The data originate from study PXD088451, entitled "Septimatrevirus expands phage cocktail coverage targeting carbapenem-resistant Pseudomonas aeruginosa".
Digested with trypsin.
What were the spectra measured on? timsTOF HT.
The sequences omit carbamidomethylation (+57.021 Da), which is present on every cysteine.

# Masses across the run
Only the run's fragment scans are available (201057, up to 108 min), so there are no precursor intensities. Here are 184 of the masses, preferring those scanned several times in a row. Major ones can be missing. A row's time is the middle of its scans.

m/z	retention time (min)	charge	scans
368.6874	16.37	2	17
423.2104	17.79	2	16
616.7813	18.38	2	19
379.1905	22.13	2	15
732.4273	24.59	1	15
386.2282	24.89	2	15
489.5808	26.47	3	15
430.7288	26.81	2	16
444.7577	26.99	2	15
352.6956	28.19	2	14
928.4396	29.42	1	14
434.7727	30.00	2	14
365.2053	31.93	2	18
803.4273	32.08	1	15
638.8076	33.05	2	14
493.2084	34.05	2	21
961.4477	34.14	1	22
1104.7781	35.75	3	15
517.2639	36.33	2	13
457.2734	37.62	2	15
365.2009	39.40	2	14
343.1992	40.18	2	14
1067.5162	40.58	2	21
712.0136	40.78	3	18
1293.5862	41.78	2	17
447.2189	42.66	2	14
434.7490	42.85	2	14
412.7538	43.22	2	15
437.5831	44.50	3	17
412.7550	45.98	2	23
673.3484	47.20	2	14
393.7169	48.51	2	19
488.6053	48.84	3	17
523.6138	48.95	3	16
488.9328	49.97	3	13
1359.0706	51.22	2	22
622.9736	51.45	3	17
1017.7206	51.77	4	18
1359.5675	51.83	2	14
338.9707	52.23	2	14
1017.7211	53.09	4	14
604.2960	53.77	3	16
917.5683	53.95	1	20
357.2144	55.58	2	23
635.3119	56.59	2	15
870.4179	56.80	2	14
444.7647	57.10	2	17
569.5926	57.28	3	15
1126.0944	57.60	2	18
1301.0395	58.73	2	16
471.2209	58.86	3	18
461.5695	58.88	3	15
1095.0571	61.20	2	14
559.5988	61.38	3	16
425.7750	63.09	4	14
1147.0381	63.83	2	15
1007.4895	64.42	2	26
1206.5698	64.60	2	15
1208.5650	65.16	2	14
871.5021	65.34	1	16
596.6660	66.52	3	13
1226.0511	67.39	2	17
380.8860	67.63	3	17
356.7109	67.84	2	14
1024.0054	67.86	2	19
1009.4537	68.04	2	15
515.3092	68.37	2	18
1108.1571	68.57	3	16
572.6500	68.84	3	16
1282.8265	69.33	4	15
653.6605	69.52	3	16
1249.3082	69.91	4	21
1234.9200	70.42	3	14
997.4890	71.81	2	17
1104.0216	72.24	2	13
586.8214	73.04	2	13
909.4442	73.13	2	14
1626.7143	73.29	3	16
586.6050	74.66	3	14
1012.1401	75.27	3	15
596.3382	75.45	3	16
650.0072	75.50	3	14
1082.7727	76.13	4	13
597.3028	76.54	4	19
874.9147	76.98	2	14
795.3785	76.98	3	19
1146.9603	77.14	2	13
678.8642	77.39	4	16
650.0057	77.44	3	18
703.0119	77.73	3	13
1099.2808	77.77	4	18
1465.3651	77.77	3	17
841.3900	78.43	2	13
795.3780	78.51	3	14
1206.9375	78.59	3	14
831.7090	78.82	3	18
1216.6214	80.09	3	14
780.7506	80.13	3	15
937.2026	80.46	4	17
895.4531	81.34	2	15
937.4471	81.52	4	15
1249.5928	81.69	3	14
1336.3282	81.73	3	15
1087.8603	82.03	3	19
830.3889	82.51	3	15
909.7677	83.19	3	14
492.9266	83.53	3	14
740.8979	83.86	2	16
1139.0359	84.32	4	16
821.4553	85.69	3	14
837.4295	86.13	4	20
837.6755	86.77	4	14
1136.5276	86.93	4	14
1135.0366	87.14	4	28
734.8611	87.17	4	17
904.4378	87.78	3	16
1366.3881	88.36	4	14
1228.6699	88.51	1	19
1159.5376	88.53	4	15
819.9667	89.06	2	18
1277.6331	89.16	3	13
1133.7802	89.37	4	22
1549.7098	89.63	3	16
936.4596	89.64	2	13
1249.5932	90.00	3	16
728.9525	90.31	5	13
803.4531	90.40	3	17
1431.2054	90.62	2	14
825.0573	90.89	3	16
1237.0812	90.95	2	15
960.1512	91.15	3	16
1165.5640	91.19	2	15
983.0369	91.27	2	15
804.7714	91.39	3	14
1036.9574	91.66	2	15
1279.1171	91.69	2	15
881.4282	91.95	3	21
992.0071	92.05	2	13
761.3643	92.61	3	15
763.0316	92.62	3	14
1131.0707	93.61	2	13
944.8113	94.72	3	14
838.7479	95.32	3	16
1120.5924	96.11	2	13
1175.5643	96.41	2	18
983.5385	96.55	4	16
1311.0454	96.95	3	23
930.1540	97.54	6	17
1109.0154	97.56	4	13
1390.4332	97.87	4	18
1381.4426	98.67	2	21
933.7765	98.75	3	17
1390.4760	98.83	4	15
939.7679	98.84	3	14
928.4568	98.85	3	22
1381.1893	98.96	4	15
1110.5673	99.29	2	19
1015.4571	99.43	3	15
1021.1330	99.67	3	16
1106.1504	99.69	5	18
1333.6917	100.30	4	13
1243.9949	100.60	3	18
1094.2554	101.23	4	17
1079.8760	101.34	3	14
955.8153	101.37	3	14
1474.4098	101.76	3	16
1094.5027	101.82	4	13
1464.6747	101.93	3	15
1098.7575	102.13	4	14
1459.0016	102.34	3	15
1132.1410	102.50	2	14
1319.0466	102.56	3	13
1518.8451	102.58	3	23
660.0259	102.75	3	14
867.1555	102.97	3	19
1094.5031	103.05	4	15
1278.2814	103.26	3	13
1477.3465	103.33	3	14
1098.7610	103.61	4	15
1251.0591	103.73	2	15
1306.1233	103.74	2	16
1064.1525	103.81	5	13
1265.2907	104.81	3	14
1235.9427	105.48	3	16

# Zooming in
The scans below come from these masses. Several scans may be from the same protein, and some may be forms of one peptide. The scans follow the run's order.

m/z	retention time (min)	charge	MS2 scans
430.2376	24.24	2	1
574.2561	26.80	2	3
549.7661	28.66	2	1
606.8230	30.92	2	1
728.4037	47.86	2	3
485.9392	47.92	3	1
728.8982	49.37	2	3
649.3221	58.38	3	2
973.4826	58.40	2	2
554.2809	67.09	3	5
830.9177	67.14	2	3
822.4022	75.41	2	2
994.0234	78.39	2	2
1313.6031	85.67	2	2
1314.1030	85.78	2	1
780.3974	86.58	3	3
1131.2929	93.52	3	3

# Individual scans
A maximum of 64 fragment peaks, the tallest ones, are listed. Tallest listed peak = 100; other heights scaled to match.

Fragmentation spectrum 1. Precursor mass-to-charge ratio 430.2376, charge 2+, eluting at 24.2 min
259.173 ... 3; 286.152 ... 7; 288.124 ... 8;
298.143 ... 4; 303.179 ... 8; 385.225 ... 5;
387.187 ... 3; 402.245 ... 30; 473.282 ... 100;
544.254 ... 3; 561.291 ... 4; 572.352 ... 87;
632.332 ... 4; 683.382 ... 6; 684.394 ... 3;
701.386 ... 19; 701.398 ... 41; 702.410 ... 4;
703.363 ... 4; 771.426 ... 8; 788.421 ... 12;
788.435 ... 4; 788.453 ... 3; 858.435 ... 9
Matched peaks:
m/z 473.282: y4
m/z 572.352: y5
m/z 701.398: y6
m/z 402.245: y3
m/z 788.421: y7
m/z 303.179: y2
m/z 288.124: b3
m/z 286.152: y2-NH3
m/z 683.382: y6-H2O
m/z 385.225: y3-NH3
m/z 387.187: b4
Leading candidate: ASEVAVQR
Assignment confidence: 99%

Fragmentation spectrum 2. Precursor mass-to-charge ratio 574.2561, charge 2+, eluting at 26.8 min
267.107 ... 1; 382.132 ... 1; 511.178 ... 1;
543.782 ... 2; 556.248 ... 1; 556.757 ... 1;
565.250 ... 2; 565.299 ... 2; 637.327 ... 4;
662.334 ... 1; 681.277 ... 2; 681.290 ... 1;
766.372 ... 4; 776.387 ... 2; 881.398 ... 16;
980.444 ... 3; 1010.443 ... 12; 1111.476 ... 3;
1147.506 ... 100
Matched peaks:
m/z 1147.506: precursor
m/z 881.398: y7
m/z 1010.443: y8
m/z 766.372: y6
m/z 637.327: y5
m/z 565.250: precursor-H2O++
m/z 681.290: b6
m/z 382.132: b3
m/z 267.107: b2
m/z 511.178: b4
Leading candidate: HEDEGIYER
Assignment confidence: 99%

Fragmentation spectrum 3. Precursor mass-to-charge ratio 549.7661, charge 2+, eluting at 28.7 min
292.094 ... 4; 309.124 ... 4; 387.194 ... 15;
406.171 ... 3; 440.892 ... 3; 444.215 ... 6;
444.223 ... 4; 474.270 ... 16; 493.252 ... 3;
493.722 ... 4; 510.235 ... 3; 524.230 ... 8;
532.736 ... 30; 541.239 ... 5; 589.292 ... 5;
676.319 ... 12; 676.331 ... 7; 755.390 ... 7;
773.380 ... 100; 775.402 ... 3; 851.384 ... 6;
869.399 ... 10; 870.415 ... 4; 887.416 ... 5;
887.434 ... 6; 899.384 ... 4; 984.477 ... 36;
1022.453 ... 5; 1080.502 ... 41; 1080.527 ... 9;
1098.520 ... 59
Matched peaks:
m/z 773.380: y7
m/z 1098.520: precursor
m/z 984.477: y9
m/z 474.270: y4
m/z 387.194: y7++
m/z 869.399: y8-H2O
m/z 676.331: y6
m/z 444.215: y8++
m/z 887.416: y8
m/z 541.239: precursor-NH3++
m/z 589.292: y5
m/z 309.124: b3-NH3
m/z 406.171: b4-NH3
m/z 510.235: b5
Leading candidate: NPNPSDGEIR
Assignment confidence: 99%

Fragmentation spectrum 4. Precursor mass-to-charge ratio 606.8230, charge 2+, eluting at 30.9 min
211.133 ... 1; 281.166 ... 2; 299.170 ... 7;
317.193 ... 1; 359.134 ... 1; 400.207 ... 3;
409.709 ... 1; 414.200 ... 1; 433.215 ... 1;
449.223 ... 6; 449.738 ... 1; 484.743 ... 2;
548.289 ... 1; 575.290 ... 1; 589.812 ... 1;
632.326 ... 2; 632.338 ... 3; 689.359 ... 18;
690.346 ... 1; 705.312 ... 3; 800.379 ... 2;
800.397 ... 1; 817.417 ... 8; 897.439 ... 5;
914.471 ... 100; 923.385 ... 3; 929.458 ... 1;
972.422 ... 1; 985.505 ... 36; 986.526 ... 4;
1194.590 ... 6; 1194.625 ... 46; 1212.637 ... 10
Matched peaks:
m/z 914.471: y8
m/z 985.505: y9
m/z 689.359: y6
m/z 1212.637: precursor
m/z 817.417: y7
m/z 299.170: b3
m/z 449.223: y8-NH3++
m/z 897.439: y8-NH3
m/z 632.338: y5
m/z 400.207: y7-H2O++
m/z 484.743: y9-NH3++
m/z 800.397: y7-NH3
Leading candidate: QVAPQGSEQIR
Assignment confidence: 99%

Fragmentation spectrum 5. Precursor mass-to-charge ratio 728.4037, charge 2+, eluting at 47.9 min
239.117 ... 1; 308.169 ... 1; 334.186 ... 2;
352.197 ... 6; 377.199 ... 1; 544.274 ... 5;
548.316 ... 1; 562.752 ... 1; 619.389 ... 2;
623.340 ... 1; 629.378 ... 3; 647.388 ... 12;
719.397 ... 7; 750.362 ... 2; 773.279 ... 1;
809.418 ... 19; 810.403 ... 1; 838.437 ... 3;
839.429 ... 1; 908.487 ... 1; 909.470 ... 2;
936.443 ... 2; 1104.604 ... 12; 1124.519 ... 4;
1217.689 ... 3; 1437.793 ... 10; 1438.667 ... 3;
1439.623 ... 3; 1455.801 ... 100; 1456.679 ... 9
Matched peaks:
m/z 1455.801: precursor
m/z 809.418: y8
m/z 1104.604: y11
m/z 647.388: b6
m/z 719.397: precursor-H2O++
m/z 352.197: b3
m/z 544.274: y5
m/z 1217.689: y12
m/z 629.378: b6-H2O
m/z 619.389: a6
m/z 334.186: b3-H2O
m/z 239.117: b2
m/z 548.316: b5
m/z 908.487: y9
Leading candidate: HTLPVVPPAPNDAK
Assignment confidence: 90%

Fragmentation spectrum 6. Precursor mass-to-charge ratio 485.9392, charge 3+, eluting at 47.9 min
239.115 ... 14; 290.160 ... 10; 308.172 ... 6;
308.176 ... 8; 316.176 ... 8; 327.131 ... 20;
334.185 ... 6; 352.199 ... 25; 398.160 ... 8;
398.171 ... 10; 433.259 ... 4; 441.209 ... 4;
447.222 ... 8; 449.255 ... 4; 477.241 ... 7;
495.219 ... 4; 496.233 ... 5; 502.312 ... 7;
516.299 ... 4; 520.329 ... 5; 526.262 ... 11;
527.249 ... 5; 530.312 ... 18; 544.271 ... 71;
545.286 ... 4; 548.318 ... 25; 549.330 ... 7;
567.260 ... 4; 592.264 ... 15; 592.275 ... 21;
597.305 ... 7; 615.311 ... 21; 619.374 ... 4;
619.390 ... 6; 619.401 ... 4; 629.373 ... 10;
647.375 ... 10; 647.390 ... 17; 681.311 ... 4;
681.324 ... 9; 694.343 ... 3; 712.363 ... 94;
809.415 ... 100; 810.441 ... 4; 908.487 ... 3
The same neutral mass as scan 5, in a different charge state and at about the same time. Recurring here: that scan's b2, b3, b5, b6, y5, y8 and y9.
Matched peaks:
m/z 809.415: y8
m/z 712.363: y7
m/z 544.271: y5
m/z 548.318: b5
m/z 352.199: b3
m/z 615.311: y6
m/z 592.275: internal-PPAPND
m/z 327.131: internal-PND
m/z 530.312: b5-H2O
m/z 647.390: b6
m/z 239.115: b2
m/z 526.262: y5-H2O
m/z 629.373: b6-H2O
m/z 398.171: internal-APND
m/z 447.222: y4
m/z 597.305: y6-H2O
m/z 619.390: a6
m/z 334.185: b3-H2O
m/z 520.329: a5
m/z 527.249: y5-NH3
m/z 495.219: internal-PAPND
m/z 449.255: b4
m/z 908.487: y9
Leading candidate: HTLPVVPPAPNDAK
Assignment confidence: 99%

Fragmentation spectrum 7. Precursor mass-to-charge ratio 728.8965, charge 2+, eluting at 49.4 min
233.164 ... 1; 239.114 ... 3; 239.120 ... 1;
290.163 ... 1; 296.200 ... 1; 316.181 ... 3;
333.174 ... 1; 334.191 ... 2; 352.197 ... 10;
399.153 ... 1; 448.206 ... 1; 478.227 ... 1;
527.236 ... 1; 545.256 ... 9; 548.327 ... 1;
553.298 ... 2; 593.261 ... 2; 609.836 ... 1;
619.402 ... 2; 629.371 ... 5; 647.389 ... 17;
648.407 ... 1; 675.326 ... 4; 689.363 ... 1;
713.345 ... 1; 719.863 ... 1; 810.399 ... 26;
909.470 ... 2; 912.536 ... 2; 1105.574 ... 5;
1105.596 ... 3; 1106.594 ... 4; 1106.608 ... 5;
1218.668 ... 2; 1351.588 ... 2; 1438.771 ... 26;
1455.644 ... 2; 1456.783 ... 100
Relative to scan 6, the neutral mass is about 0.98 Da heavier. The peaks in common include scan 6's b2, b3, b5 and b6. Moved by the same mass: scan 6's y4 to 448.206, y5 to 545.256, y7 to 713.345, y8 to 810.399, y9 to 909.470.
Matched peaks:
m/z 1456.783: precursor
m/z 810.399: y8
m/z 647.389: b6
m/z 352.197: b3
m/z 545.256: y5
m/z 629.371: b6-H2O
m/z 1106.594: b11-H2O
m/z 239.114: b2
m/z 1105.596: y11
m/z 912.536: b9
m/z 593.261: internal-PPAPN[Deamidated]D
m/z 334.191: b3-H2O
m/z 909.470: y9
m/z 553.298: y11++
m/z 1218.668: y12
m/z 527.236: y5-H2O
m/z 713.345: y7
m/z 548.327: b5
m/z 333.174: y3
m/z 448.206: y4
m/z 399.153: internal-APN[Deamidated]D
m/z 609.836: y12++
m/z 478.227: internal-PPAPN[Deamidated]
Leading candidate: HTLPVVPPAPN[Deamidated]DAK
Assignment confidence: 98%

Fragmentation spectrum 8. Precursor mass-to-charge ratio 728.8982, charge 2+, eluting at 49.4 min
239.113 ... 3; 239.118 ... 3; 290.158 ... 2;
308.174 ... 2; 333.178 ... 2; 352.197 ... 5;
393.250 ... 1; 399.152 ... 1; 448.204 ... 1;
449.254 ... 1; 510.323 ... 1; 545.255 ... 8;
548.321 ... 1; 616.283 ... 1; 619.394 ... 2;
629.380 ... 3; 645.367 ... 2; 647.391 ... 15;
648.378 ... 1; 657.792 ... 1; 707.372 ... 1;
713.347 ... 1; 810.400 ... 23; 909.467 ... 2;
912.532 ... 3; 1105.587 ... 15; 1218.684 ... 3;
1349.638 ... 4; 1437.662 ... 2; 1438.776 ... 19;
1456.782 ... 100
Same precursor as scan 7 and at about the same time. Recurring here: scan 7's y3, y4, y5, y7, y8, y9, y11 and y12.
Matched peaks:
m/z 1456.782: precursor
m/z 810.400: y8
m/z 647.391: b6
m/z 1105.587: y11
m/z 545.255: y5
m/z 352.197: b3
m/z 912.532: b9
m/z 629.380: b6-H2O
m/z 1218.684: y12
m/z 239.113: b2
m/z 909.467: y9
m/z 333.178: y3
m/z 619.394: a6
m/z 399.152: internal-APN[Deamidated]D
m/z 713.347: y7
m/z 616.283: y6
m/z 393.250: internal-PVVP
m/z 448.204: y4
m/z 548.321: b5
m/z 449.254: b4
Leading candidate: HTLPVVPPAPN[Deamidated]DAK
Assignment confidence: 98%

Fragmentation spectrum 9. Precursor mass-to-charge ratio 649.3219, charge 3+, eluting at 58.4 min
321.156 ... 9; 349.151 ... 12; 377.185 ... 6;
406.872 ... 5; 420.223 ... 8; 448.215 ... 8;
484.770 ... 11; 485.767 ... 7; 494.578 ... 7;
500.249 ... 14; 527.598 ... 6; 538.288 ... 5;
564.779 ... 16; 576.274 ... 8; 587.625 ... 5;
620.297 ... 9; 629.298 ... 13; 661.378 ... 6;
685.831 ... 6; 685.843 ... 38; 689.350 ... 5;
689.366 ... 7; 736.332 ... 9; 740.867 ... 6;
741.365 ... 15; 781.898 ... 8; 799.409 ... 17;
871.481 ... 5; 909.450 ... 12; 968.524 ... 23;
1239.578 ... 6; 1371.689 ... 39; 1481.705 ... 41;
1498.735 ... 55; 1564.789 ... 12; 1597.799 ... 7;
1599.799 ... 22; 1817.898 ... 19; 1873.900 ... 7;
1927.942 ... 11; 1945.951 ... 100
Matched peaks:
m/z 1945.951: precursor
m/z 1498.735: y12
m/z 1481.705: y12-NH3
m/z 685.843: y11++
m/z 968.524: y8
m/z 1817.898: y15
m/z 799.409: y13++
m/z 564.779: y9++
m/z 741.365: y12-NH3++
m/z 629.298: y10++
m/z 349.151: b4
m/z 909.450: y15++
m/z 484.770: y8++
m/z 321.156: a4
m/z 620.297: y10-H2O++
m/z 420.223: a5
m/z 448.215: b5
m/z 576.274: b6
m/z 1597.799: y13
m/z 689.366: b7
m/z 740.867: y12-H2O++
m/z 1239.578: y10-H2O
m/z 377.185: internal-GGYV
m/z 538.288: y4
m/z 871.481: y7
m/z 587.625: y14+++
Leading candidate: AGGYVQLECPPHVVEYK
Assignment confidence: 99%

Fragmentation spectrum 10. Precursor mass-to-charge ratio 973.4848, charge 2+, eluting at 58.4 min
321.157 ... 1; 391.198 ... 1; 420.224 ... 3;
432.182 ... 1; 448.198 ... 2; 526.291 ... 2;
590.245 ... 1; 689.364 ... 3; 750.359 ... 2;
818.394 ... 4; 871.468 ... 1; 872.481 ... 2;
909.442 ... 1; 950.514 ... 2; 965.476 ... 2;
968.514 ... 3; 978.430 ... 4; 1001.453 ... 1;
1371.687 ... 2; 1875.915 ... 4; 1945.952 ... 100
Same neutral mass as scan 9, at another charge and at about the same time. Shared peaks include scan 9's b7, y7, y8 and y15++.
Matched peaks:
m/z 818.394: b8
m/z 978.430: b9
m/z 968.514: y8
m/z 689.364: b7
m/z 950.514: y8-H2O
m/z 871.468: y7
m/z 909.442: y15++
Leading candidate: AGGYVQLECPPHVVEYK
Assignment confidence: 90%

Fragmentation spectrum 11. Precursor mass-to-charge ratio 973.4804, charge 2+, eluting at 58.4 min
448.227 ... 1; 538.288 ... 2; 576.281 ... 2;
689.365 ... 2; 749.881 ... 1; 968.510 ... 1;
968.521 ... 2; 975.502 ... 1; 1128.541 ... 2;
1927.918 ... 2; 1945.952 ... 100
Same neutral mass as scan 9, in a different charge state and at about the same time. Recurring here: that scan's b5, b6, b7, y4 and y8.
Matched peaks:
m/z 1945.952: precursor
m/z 689.365: b7
m/z 538.288: y4
m/z 1128.541: y9
m/z 576.281: b6
m/z 968.521: y8
m/z 749.881: y12++
m/z 448.227: b5
Leading candidate: AGGYVQLECPPHVVEYK
Assignment confidence: 90%

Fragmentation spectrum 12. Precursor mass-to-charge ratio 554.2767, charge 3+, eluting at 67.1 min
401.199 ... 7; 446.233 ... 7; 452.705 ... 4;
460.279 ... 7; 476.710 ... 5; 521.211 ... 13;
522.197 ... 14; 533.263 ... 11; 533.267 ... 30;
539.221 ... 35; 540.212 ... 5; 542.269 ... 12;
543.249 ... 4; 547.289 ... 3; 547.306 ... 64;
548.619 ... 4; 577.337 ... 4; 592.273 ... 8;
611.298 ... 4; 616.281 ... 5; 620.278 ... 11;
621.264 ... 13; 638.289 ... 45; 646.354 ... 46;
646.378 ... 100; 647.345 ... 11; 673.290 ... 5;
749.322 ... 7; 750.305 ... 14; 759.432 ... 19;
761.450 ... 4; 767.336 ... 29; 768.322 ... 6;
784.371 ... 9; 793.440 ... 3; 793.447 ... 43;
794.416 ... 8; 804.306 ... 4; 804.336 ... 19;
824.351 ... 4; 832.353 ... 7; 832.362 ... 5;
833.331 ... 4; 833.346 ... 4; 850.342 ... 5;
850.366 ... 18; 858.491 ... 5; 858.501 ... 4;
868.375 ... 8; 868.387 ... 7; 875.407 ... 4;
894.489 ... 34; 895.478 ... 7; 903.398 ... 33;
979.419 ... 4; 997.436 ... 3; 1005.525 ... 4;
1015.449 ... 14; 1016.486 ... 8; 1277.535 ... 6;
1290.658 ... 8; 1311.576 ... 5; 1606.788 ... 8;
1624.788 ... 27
Matched peaks:
m/z 646.378: y6
m/z 547.306: y5
m/z 638.289: b6
m/z 793.447: y7
m/z 539.221: b5
m/z 894.489: y8
m/z 767.336: b7
m/z 850.366: b8-H2O
m/z 522.197: b5-NH3
m/z 1015.449: b9
m/z 750.305: b7-NH3
m/z 621.264: b6-NH3
m/z 521.211: b5-H2O
m/z 620.278: b6-H2O
m/z 868.375: b8
m/z 1290.658: y12-H2O
m/z 592.273: b11-H2O++
m/z 749.322: b7-H2O
m/z 460.279: y4
m/z 1005.525: y9-H2O
m/z 997.436: b9-H2O
Leading candidate: QHSADVETFVSEAIK
Assignment confidence: 99%

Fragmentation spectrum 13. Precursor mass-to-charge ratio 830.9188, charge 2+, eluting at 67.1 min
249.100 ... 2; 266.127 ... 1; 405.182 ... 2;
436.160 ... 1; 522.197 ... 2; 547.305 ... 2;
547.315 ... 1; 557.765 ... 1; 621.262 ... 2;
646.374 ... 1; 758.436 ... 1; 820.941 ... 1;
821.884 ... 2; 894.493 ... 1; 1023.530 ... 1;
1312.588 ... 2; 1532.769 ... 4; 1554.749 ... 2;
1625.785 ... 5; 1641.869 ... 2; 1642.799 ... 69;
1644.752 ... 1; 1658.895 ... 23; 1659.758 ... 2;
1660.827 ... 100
Same neutral mass as scan 12, in a different charge state and at about the same time. Recurring here: that scan's y5, y6 and y8.
Matched peaks:
m/z 1660.827: precursor
m/z 1532.769: y14
m/z 547.305: y5
m/z 522.197: b5-NH3
m/z 1312.588: b12-H2O
m/z 621.262: b6-NH3
m/z 249.100: b2-NH3
m/z 1023.530: y9
m/z 646.374: y6
m/z 557.765: b10++
m/z 266.127: b2
m/z 894.493: y8
Leading candidate: QHSADVETFVSEAIK
Assignment confidence: 90%

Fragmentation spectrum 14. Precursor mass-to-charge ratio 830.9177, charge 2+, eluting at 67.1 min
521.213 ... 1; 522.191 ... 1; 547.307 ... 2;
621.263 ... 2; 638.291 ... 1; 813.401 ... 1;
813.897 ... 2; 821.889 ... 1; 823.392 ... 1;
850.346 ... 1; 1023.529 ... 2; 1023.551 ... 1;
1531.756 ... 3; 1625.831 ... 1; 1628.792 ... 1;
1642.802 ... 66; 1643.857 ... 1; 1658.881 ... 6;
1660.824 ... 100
Matched peaks:
m/z 1660.824: precursor
m/z 547.307: y5
m/z 1023.529: y9
m/z 621.263: b6-NH3
m/z 521.213: b5-H2O
m/z 638.291: b6
m/z 522.191: b5-NH3
Leading candidate: QHSADVETFVSEAIK
Assignment confidence: 60%
Not ruled out: other (confidence 40%)

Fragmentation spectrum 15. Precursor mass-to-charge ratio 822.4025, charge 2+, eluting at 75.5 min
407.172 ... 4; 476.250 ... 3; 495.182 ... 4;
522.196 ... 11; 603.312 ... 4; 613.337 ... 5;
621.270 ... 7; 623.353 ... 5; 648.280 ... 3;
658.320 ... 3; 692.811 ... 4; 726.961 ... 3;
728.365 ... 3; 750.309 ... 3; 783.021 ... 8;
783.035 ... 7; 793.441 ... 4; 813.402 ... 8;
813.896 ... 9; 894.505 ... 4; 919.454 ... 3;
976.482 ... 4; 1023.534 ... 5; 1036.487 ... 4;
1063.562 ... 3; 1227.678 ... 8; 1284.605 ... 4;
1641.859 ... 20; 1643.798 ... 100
Compared with scan 12, the neutral mass is about 17.02 Da lighter. The peaks in common include scan 12's y7 and y8. Moved by the same mass: that scan's b5 to 522.196, b6 to 621.270, b7 to 750.309.
Matched peaks:
m/z 1643.798: precursor
m/z 522.196: b5
m/z 813.896: precursor-NH3++
m/z 813.402: precursor-H2O++
m/z 621.270: b6
m/z 1023.534: y9
m/z 793.441: y7
m/z 692.811: b13++
m/z 894.505: y8
m/z 407.172: b4
m/z 648.280: b12-H2O++
m/z 750.309: b7
Leading candidate: [Gln->pyro-Glu]-QHSADVETFVSEAIK
Assignment confidence: 90%

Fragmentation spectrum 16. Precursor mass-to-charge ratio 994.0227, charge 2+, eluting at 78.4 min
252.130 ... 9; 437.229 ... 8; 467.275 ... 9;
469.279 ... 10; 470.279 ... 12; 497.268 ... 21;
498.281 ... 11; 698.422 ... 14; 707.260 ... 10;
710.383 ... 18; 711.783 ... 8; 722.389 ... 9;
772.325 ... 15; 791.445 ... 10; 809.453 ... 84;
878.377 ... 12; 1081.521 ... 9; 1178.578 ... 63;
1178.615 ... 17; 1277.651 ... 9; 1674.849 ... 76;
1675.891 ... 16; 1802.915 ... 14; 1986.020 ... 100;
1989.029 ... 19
Matched peaks:
m/z 809.453: b8
m/z 1674.849: y15
m/z 1178.578: y10
m/z 497.268: internal-PTQAV
m/z 710.383: b7
m/z 772.325: y6
m/z 1802.915: y16
m/z 791.445: b8-H2O
m/z 1277.651: y11
m/z 1081.521: y9
Leading candidate: ALQPTQAVPPVIGDYDFR
Assignment confidence: 90%

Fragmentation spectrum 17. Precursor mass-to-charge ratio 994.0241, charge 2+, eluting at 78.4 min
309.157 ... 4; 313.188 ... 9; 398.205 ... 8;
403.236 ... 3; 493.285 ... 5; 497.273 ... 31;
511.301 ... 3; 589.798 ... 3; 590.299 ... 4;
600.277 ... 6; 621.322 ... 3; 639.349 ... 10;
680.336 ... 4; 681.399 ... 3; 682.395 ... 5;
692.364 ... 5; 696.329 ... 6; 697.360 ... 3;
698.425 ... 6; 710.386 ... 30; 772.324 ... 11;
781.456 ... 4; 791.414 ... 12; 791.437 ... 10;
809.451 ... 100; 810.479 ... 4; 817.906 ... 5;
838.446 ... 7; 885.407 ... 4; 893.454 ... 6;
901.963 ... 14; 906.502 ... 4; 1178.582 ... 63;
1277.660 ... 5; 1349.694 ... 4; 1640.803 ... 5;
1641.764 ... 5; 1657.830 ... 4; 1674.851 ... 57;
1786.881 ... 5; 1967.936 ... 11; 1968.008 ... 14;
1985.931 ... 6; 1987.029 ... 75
Same precursor as scan 16 and at about the same time. Recurring here: scan 16's b7, b8, y6, y10, y11 and y15.
Matched peaks:
m/z 809.451: b8
m/z 1987.029: precursor
m/z 1178.582: y10
m/z 1674.851: y15
m/z 497.273: internal-PTQAV
m/z 710.386: b7
m/z 901.963: y16++
m/z 772.324: y6
m/z 639.349: b6
m/z 791.437: b8-H2O
m/z 313.188: b3
m/z 398.205: internal-PTQA
m/z 893.454: y16-NH3++
m/z 600.277: y4
m/z 1277.660: y11
m/z 493.285: b5-H2O
m/z 692.364: b7-H2O
m/z 1657.830: y15-NH3
m/z 781.456: a8
m/z 885.407: y7
m/z 906.502: b9
m/z 589.798: y10++
Leading candidate: ALQPTQAVPPVIGDYDFR
Assignment confidence: 99%

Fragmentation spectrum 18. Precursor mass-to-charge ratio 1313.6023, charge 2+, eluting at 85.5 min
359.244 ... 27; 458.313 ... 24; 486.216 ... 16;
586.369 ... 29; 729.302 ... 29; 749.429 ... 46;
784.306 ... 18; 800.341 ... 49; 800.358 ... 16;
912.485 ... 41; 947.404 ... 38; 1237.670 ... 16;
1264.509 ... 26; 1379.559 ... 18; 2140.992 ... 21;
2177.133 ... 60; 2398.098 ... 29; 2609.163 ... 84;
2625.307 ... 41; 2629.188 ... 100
Matched peaks:
m/z 800.341: b8
m/z 749.429: y6
m/z 912.485: y7
m/z 947.404: b9
m/z 586.369: y5
m/z 729.302: b7
m/z 2398.098: y21
m/z 359.244: y3
m/z 1264.509: b12
m/z 458.313: y4
m/z 2140.992: y18
m/z 1379.559: b13
m/z 486.216: b5
Leading candidate: DLGAEENAFTTDDYTAYYQVLAR
Assignment confidence: 99%

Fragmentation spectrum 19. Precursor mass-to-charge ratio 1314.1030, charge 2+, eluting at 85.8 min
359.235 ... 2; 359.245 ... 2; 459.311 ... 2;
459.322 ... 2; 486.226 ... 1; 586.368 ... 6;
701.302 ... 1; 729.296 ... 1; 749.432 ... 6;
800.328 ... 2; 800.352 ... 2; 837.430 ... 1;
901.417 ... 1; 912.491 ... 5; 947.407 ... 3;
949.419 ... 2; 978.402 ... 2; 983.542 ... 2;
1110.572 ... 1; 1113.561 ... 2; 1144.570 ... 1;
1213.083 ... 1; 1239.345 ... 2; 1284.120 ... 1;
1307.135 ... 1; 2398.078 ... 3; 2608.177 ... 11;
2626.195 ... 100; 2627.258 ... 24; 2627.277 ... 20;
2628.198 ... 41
Matched peaks:
m/z 2626.195: precursor
m/z 586.368: y5
m/z 749.432: y6
m/z 912.491: y7
m/z 947.407: b9
m/z 2398.078: y21
m/z 800.352: b8
m/z 359.235: y3
m/z 983.542: y8
m/z 486.226: b5
m/z 729.296: b7
Leading candidate: DLGAEENAFTTDDYTAYYQVLAR isolated at M+1
Assignment confidence: 90%

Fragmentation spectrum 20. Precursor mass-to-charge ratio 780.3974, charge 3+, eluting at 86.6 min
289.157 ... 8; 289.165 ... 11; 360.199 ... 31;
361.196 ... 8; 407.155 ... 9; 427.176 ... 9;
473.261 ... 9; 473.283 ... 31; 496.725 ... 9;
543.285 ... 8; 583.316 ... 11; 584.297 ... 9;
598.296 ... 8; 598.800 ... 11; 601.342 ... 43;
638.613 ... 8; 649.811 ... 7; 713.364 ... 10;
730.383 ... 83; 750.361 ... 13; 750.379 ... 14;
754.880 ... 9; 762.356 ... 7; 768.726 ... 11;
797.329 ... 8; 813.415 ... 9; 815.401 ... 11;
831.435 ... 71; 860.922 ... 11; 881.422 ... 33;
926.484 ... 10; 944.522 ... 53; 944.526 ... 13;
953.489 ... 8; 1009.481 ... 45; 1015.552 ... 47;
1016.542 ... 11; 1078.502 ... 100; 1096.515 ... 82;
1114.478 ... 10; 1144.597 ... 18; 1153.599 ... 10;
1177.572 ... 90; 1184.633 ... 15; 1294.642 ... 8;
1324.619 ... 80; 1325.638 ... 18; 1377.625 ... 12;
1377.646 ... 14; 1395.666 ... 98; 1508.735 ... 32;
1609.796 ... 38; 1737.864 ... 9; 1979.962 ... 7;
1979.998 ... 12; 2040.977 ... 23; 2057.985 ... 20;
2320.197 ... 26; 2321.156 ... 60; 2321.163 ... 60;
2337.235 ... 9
Matched peaks:
m/z 1078.502: b11-H2O
m/z 1395.666: b14
m/z 1177.572: b12-H2O
m/z 730.383: y6
m/z 1096.515: b11
m/z 1324.619: b13
m/z 831.435: y7
m/z 944.522: y8
m/z 1015.552: y9
m/z 1009.481: b10
m/z 601.342: y5
m/z 1609.796: b16
m/z 881.422: b9
m/z 1508.735: b15
m/z 360.199: y3
m/z 473.283: y4
m/z 2040.977: y19-NH3
m/z 2057.985: y19
m/z 1144.597: y10
m/z 750.379: b8
m/z 1377.646: b14-H2O
m/z 289.165: y2
m/z 713.364: y6-NH3
m/z 813.415: y7-H2O
m/z 1979.962: b19
Leading candidate: APLPGGEQMQSVEALTEQLANR
Assignment confidence: 99%

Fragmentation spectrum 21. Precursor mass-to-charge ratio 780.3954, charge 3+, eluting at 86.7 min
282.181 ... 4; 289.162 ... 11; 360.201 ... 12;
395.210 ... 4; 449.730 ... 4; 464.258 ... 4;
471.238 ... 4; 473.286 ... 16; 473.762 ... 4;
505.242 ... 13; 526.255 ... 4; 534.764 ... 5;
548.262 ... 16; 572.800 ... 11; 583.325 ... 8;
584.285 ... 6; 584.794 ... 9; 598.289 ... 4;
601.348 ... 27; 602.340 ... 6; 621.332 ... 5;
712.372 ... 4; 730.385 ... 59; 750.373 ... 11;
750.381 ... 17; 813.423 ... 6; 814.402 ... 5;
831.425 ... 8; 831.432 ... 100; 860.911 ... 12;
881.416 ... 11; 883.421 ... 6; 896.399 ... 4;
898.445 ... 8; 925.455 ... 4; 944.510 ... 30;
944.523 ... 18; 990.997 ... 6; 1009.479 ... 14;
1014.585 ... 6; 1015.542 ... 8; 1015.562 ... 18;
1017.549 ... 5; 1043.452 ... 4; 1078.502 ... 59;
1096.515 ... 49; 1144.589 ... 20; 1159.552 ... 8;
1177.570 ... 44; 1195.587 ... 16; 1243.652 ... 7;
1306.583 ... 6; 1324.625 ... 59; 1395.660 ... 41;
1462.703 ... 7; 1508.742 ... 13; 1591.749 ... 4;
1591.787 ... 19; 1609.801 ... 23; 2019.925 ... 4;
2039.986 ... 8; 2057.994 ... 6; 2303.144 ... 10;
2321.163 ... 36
The same precursor as scan 20 and at about the same time. Shared peaks include scan 20's y4, y5, y6, y7, y8, y9, y10 and y19.
Matched peaks:
m/z 831.432: y7
m/z 1324.625: b13
m/z 730.385: y6
m/z 1078.502: b11-H2O
m/z 1096.515: b11
m/z 1177.570: b12-H2O
m/z 1395.660: b14
m/z 944.510: y8
m/z 601.348: y5
m/z 1609.801: b16
m/z 1144.589: y10
m/z 1591.787: b16-H2O
m/z 1015.562: y9
m/z 750.381: b8
m/z 473.286: y4
m/z 1195.587: b12
m/z 1009.479: b10
m/z 1508.742: b15
m/z 360.201: y3
m/z 572.800: y10++
m/z 289.162: y2
m/z 881.416: b9
m/z 2039.986: y19-H2O
m/z 1243.652: y11
m/z 813.423: y7-H2O
m/z 2057.994: y19
m/z 814.402: y7-NH3
m/z 282.181: b3
m/z 712.372: y6-H2O
Leading candidate: APLPGGEQMQSVEALTEQLANR
Assignment confidence: 98%

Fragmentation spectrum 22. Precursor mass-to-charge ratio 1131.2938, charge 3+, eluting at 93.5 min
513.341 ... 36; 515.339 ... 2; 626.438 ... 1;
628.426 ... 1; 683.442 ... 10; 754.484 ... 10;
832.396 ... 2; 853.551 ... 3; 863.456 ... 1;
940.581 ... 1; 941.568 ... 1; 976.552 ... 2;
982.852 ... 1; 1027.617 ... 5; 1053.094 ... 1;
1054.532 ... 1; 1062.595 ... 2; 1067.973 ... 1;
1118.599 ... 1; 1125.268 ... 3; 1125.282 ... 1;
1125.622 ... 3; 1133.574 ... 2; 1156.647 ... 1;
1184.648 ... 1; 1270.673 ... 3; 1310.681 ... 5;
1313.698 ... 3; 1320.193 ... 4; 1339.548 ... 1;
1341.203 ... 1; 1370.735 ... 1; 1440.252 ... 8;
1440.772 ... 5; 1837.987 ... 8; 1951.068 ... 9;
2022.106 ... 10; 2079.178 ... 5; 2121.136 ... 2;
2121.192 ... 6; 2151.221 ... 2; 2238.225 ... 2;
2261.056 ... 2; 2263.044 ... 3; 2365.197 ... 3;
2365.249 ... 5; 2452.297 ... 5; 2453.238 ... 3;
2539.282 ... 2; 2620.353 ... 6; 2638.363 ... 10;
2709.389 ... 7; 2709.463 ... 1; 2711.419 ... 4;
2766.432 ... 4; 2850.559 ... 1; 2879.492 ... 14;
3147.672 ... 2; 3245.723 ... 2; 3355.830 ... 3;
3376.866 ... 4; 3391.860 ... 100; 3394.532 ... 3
Matched peaks:
m/z 3391.860: precursor
m/z 513.341: y5
m/z 2879.492: b30
m/z 2638.363: b27
m/z 683.442: y7
m/z 754.484: y8
m/z 2022.106: b21
m/z 1951.068: b20
m/z 1440.252: b30++
m/z 1837.987: b19
m/z 2709.389: b28
m/z 2121.192: b22
m/z 2620.353: b27-H2O
m/z 2079.178: y22
m/z 1027.617: y11
m/z 2365.249: b24
m/z 2452.297: b25
m/z 1310.681: b27-H2O++
m/z 2766.432: b29
m/z 1125.622: precursor-NH3+++
m/z 1313.698: b13
m/z 853.551: y9
m/z 3245.723: b34
m/z 2539.282: b26
m/z 1125.282: precursor-H2O+++
m/z 1156.647: y12
m/z 1118.599: b23++
m/z 1370.735: y14
m/z 940.581: y10
Leading candidate: VVRPPYTGADVSAPLGSGLLAVDESSVAGLPGLVK
Assignment confidence: 90%

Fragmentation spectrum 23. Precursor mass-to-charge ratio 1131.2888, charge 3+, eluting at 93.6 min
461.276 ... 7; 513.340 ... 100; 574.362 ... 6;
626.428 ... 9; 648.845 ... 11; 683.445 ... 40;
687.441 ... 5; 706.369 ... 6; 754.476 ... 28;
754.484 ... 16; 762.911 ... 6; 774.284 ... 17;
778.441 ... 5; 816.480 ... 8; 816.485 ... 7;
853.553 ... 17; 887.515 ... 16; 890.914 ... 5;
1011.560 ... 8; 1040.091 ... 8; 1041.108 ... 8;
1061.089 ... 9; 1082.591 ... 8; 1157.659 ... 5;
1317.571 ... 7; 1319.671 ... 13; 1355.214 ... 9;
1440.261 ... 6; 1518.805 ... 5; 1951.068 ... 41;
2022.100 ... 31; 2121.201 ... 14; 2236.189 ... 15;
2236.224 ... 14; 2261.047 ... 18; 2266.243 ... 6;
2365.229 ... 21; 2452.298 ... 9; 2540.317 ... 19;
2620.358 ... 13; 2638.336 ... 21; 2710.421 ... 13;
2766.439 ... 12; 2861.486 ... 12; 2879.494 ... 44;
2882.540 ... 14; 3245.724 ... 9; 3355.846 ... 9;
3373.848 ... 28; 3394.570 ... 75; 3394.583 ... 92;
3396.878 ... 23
Same precursor as scan 22 and at about the same time. The peaks in common include scan 22's b29, b30, b30++, b34, y5, y7, y8 and y9.
Matched peaks:
m/z 513.340: y5
m/z 2879.494: b30
m/z 1951.068: b20
m/z 683.445: y7
m/z 2022.100: b21
m/z 2638.336: b27
m/z 2365.229: b24
m/z 853.553: y9
m/z 754.484: y8
m/z 2236.189: b23
m/z 2121.201: b22
m/z 1319.671: b27++
m/z 2620.358: b27-H2O
m/z 2861.486: b30-H2O
m/z 2766.439: b29
m/z 648.845: b13-NH3++
m/z 3245.724: b34
m/z 1355.214: b28++
m/z 626.428: y6
m/z 1061.089: b22++
m/z 2452.298: b25
m/z 1040.091: y22++
m/z 1011.560: b21++
m/z 1440.261: b30++
Leading candidate: VVRPPYTGADVSAPLGSGLLAVDESSVAGLPGLVK
Assignment confidence: 90%

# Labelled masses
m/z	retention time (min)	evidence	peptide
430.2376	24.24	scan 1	ASEVAVQR
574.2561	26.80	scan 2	HEDEGIYER
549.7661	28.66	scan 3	NPNPSDGEIR
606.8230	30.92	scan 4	QVAPQGSEQIR
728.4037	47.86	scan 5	HTLPVVPPAPNDAK
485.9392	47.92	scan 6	HTLPVVPPAPNDAK
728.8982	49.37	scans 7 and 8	HTLPVVPPAPN[Deamidated]DAK
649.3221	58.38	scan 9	AGGYVQLECPPHVVEYK
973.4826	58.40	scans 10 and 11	AGGYVQLECPPHVVEYK
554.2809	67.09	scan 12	QHSADVETFVSEAIK
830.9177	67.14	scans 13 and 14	QHSADVETFVSEAIK
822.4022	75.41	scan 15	[Gln->pyro-Glu]-QHSADVETFVSEAIK
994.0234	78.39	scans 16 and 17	ALQPTQAVPPVIGDYDFR
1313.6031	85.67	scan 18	DLGAEENAFTTDDYTAYYQVLAR
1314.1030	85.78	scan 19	DLGAEENAFTTDDYTAYYQVLAR isolated at M+1
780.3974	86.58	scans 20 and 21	APLPGGEQMQSVEALTEQLANR
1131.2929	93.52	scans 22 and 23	VVRPPYTGADVSAPLGSGLLAVDESSVAGLPGLVK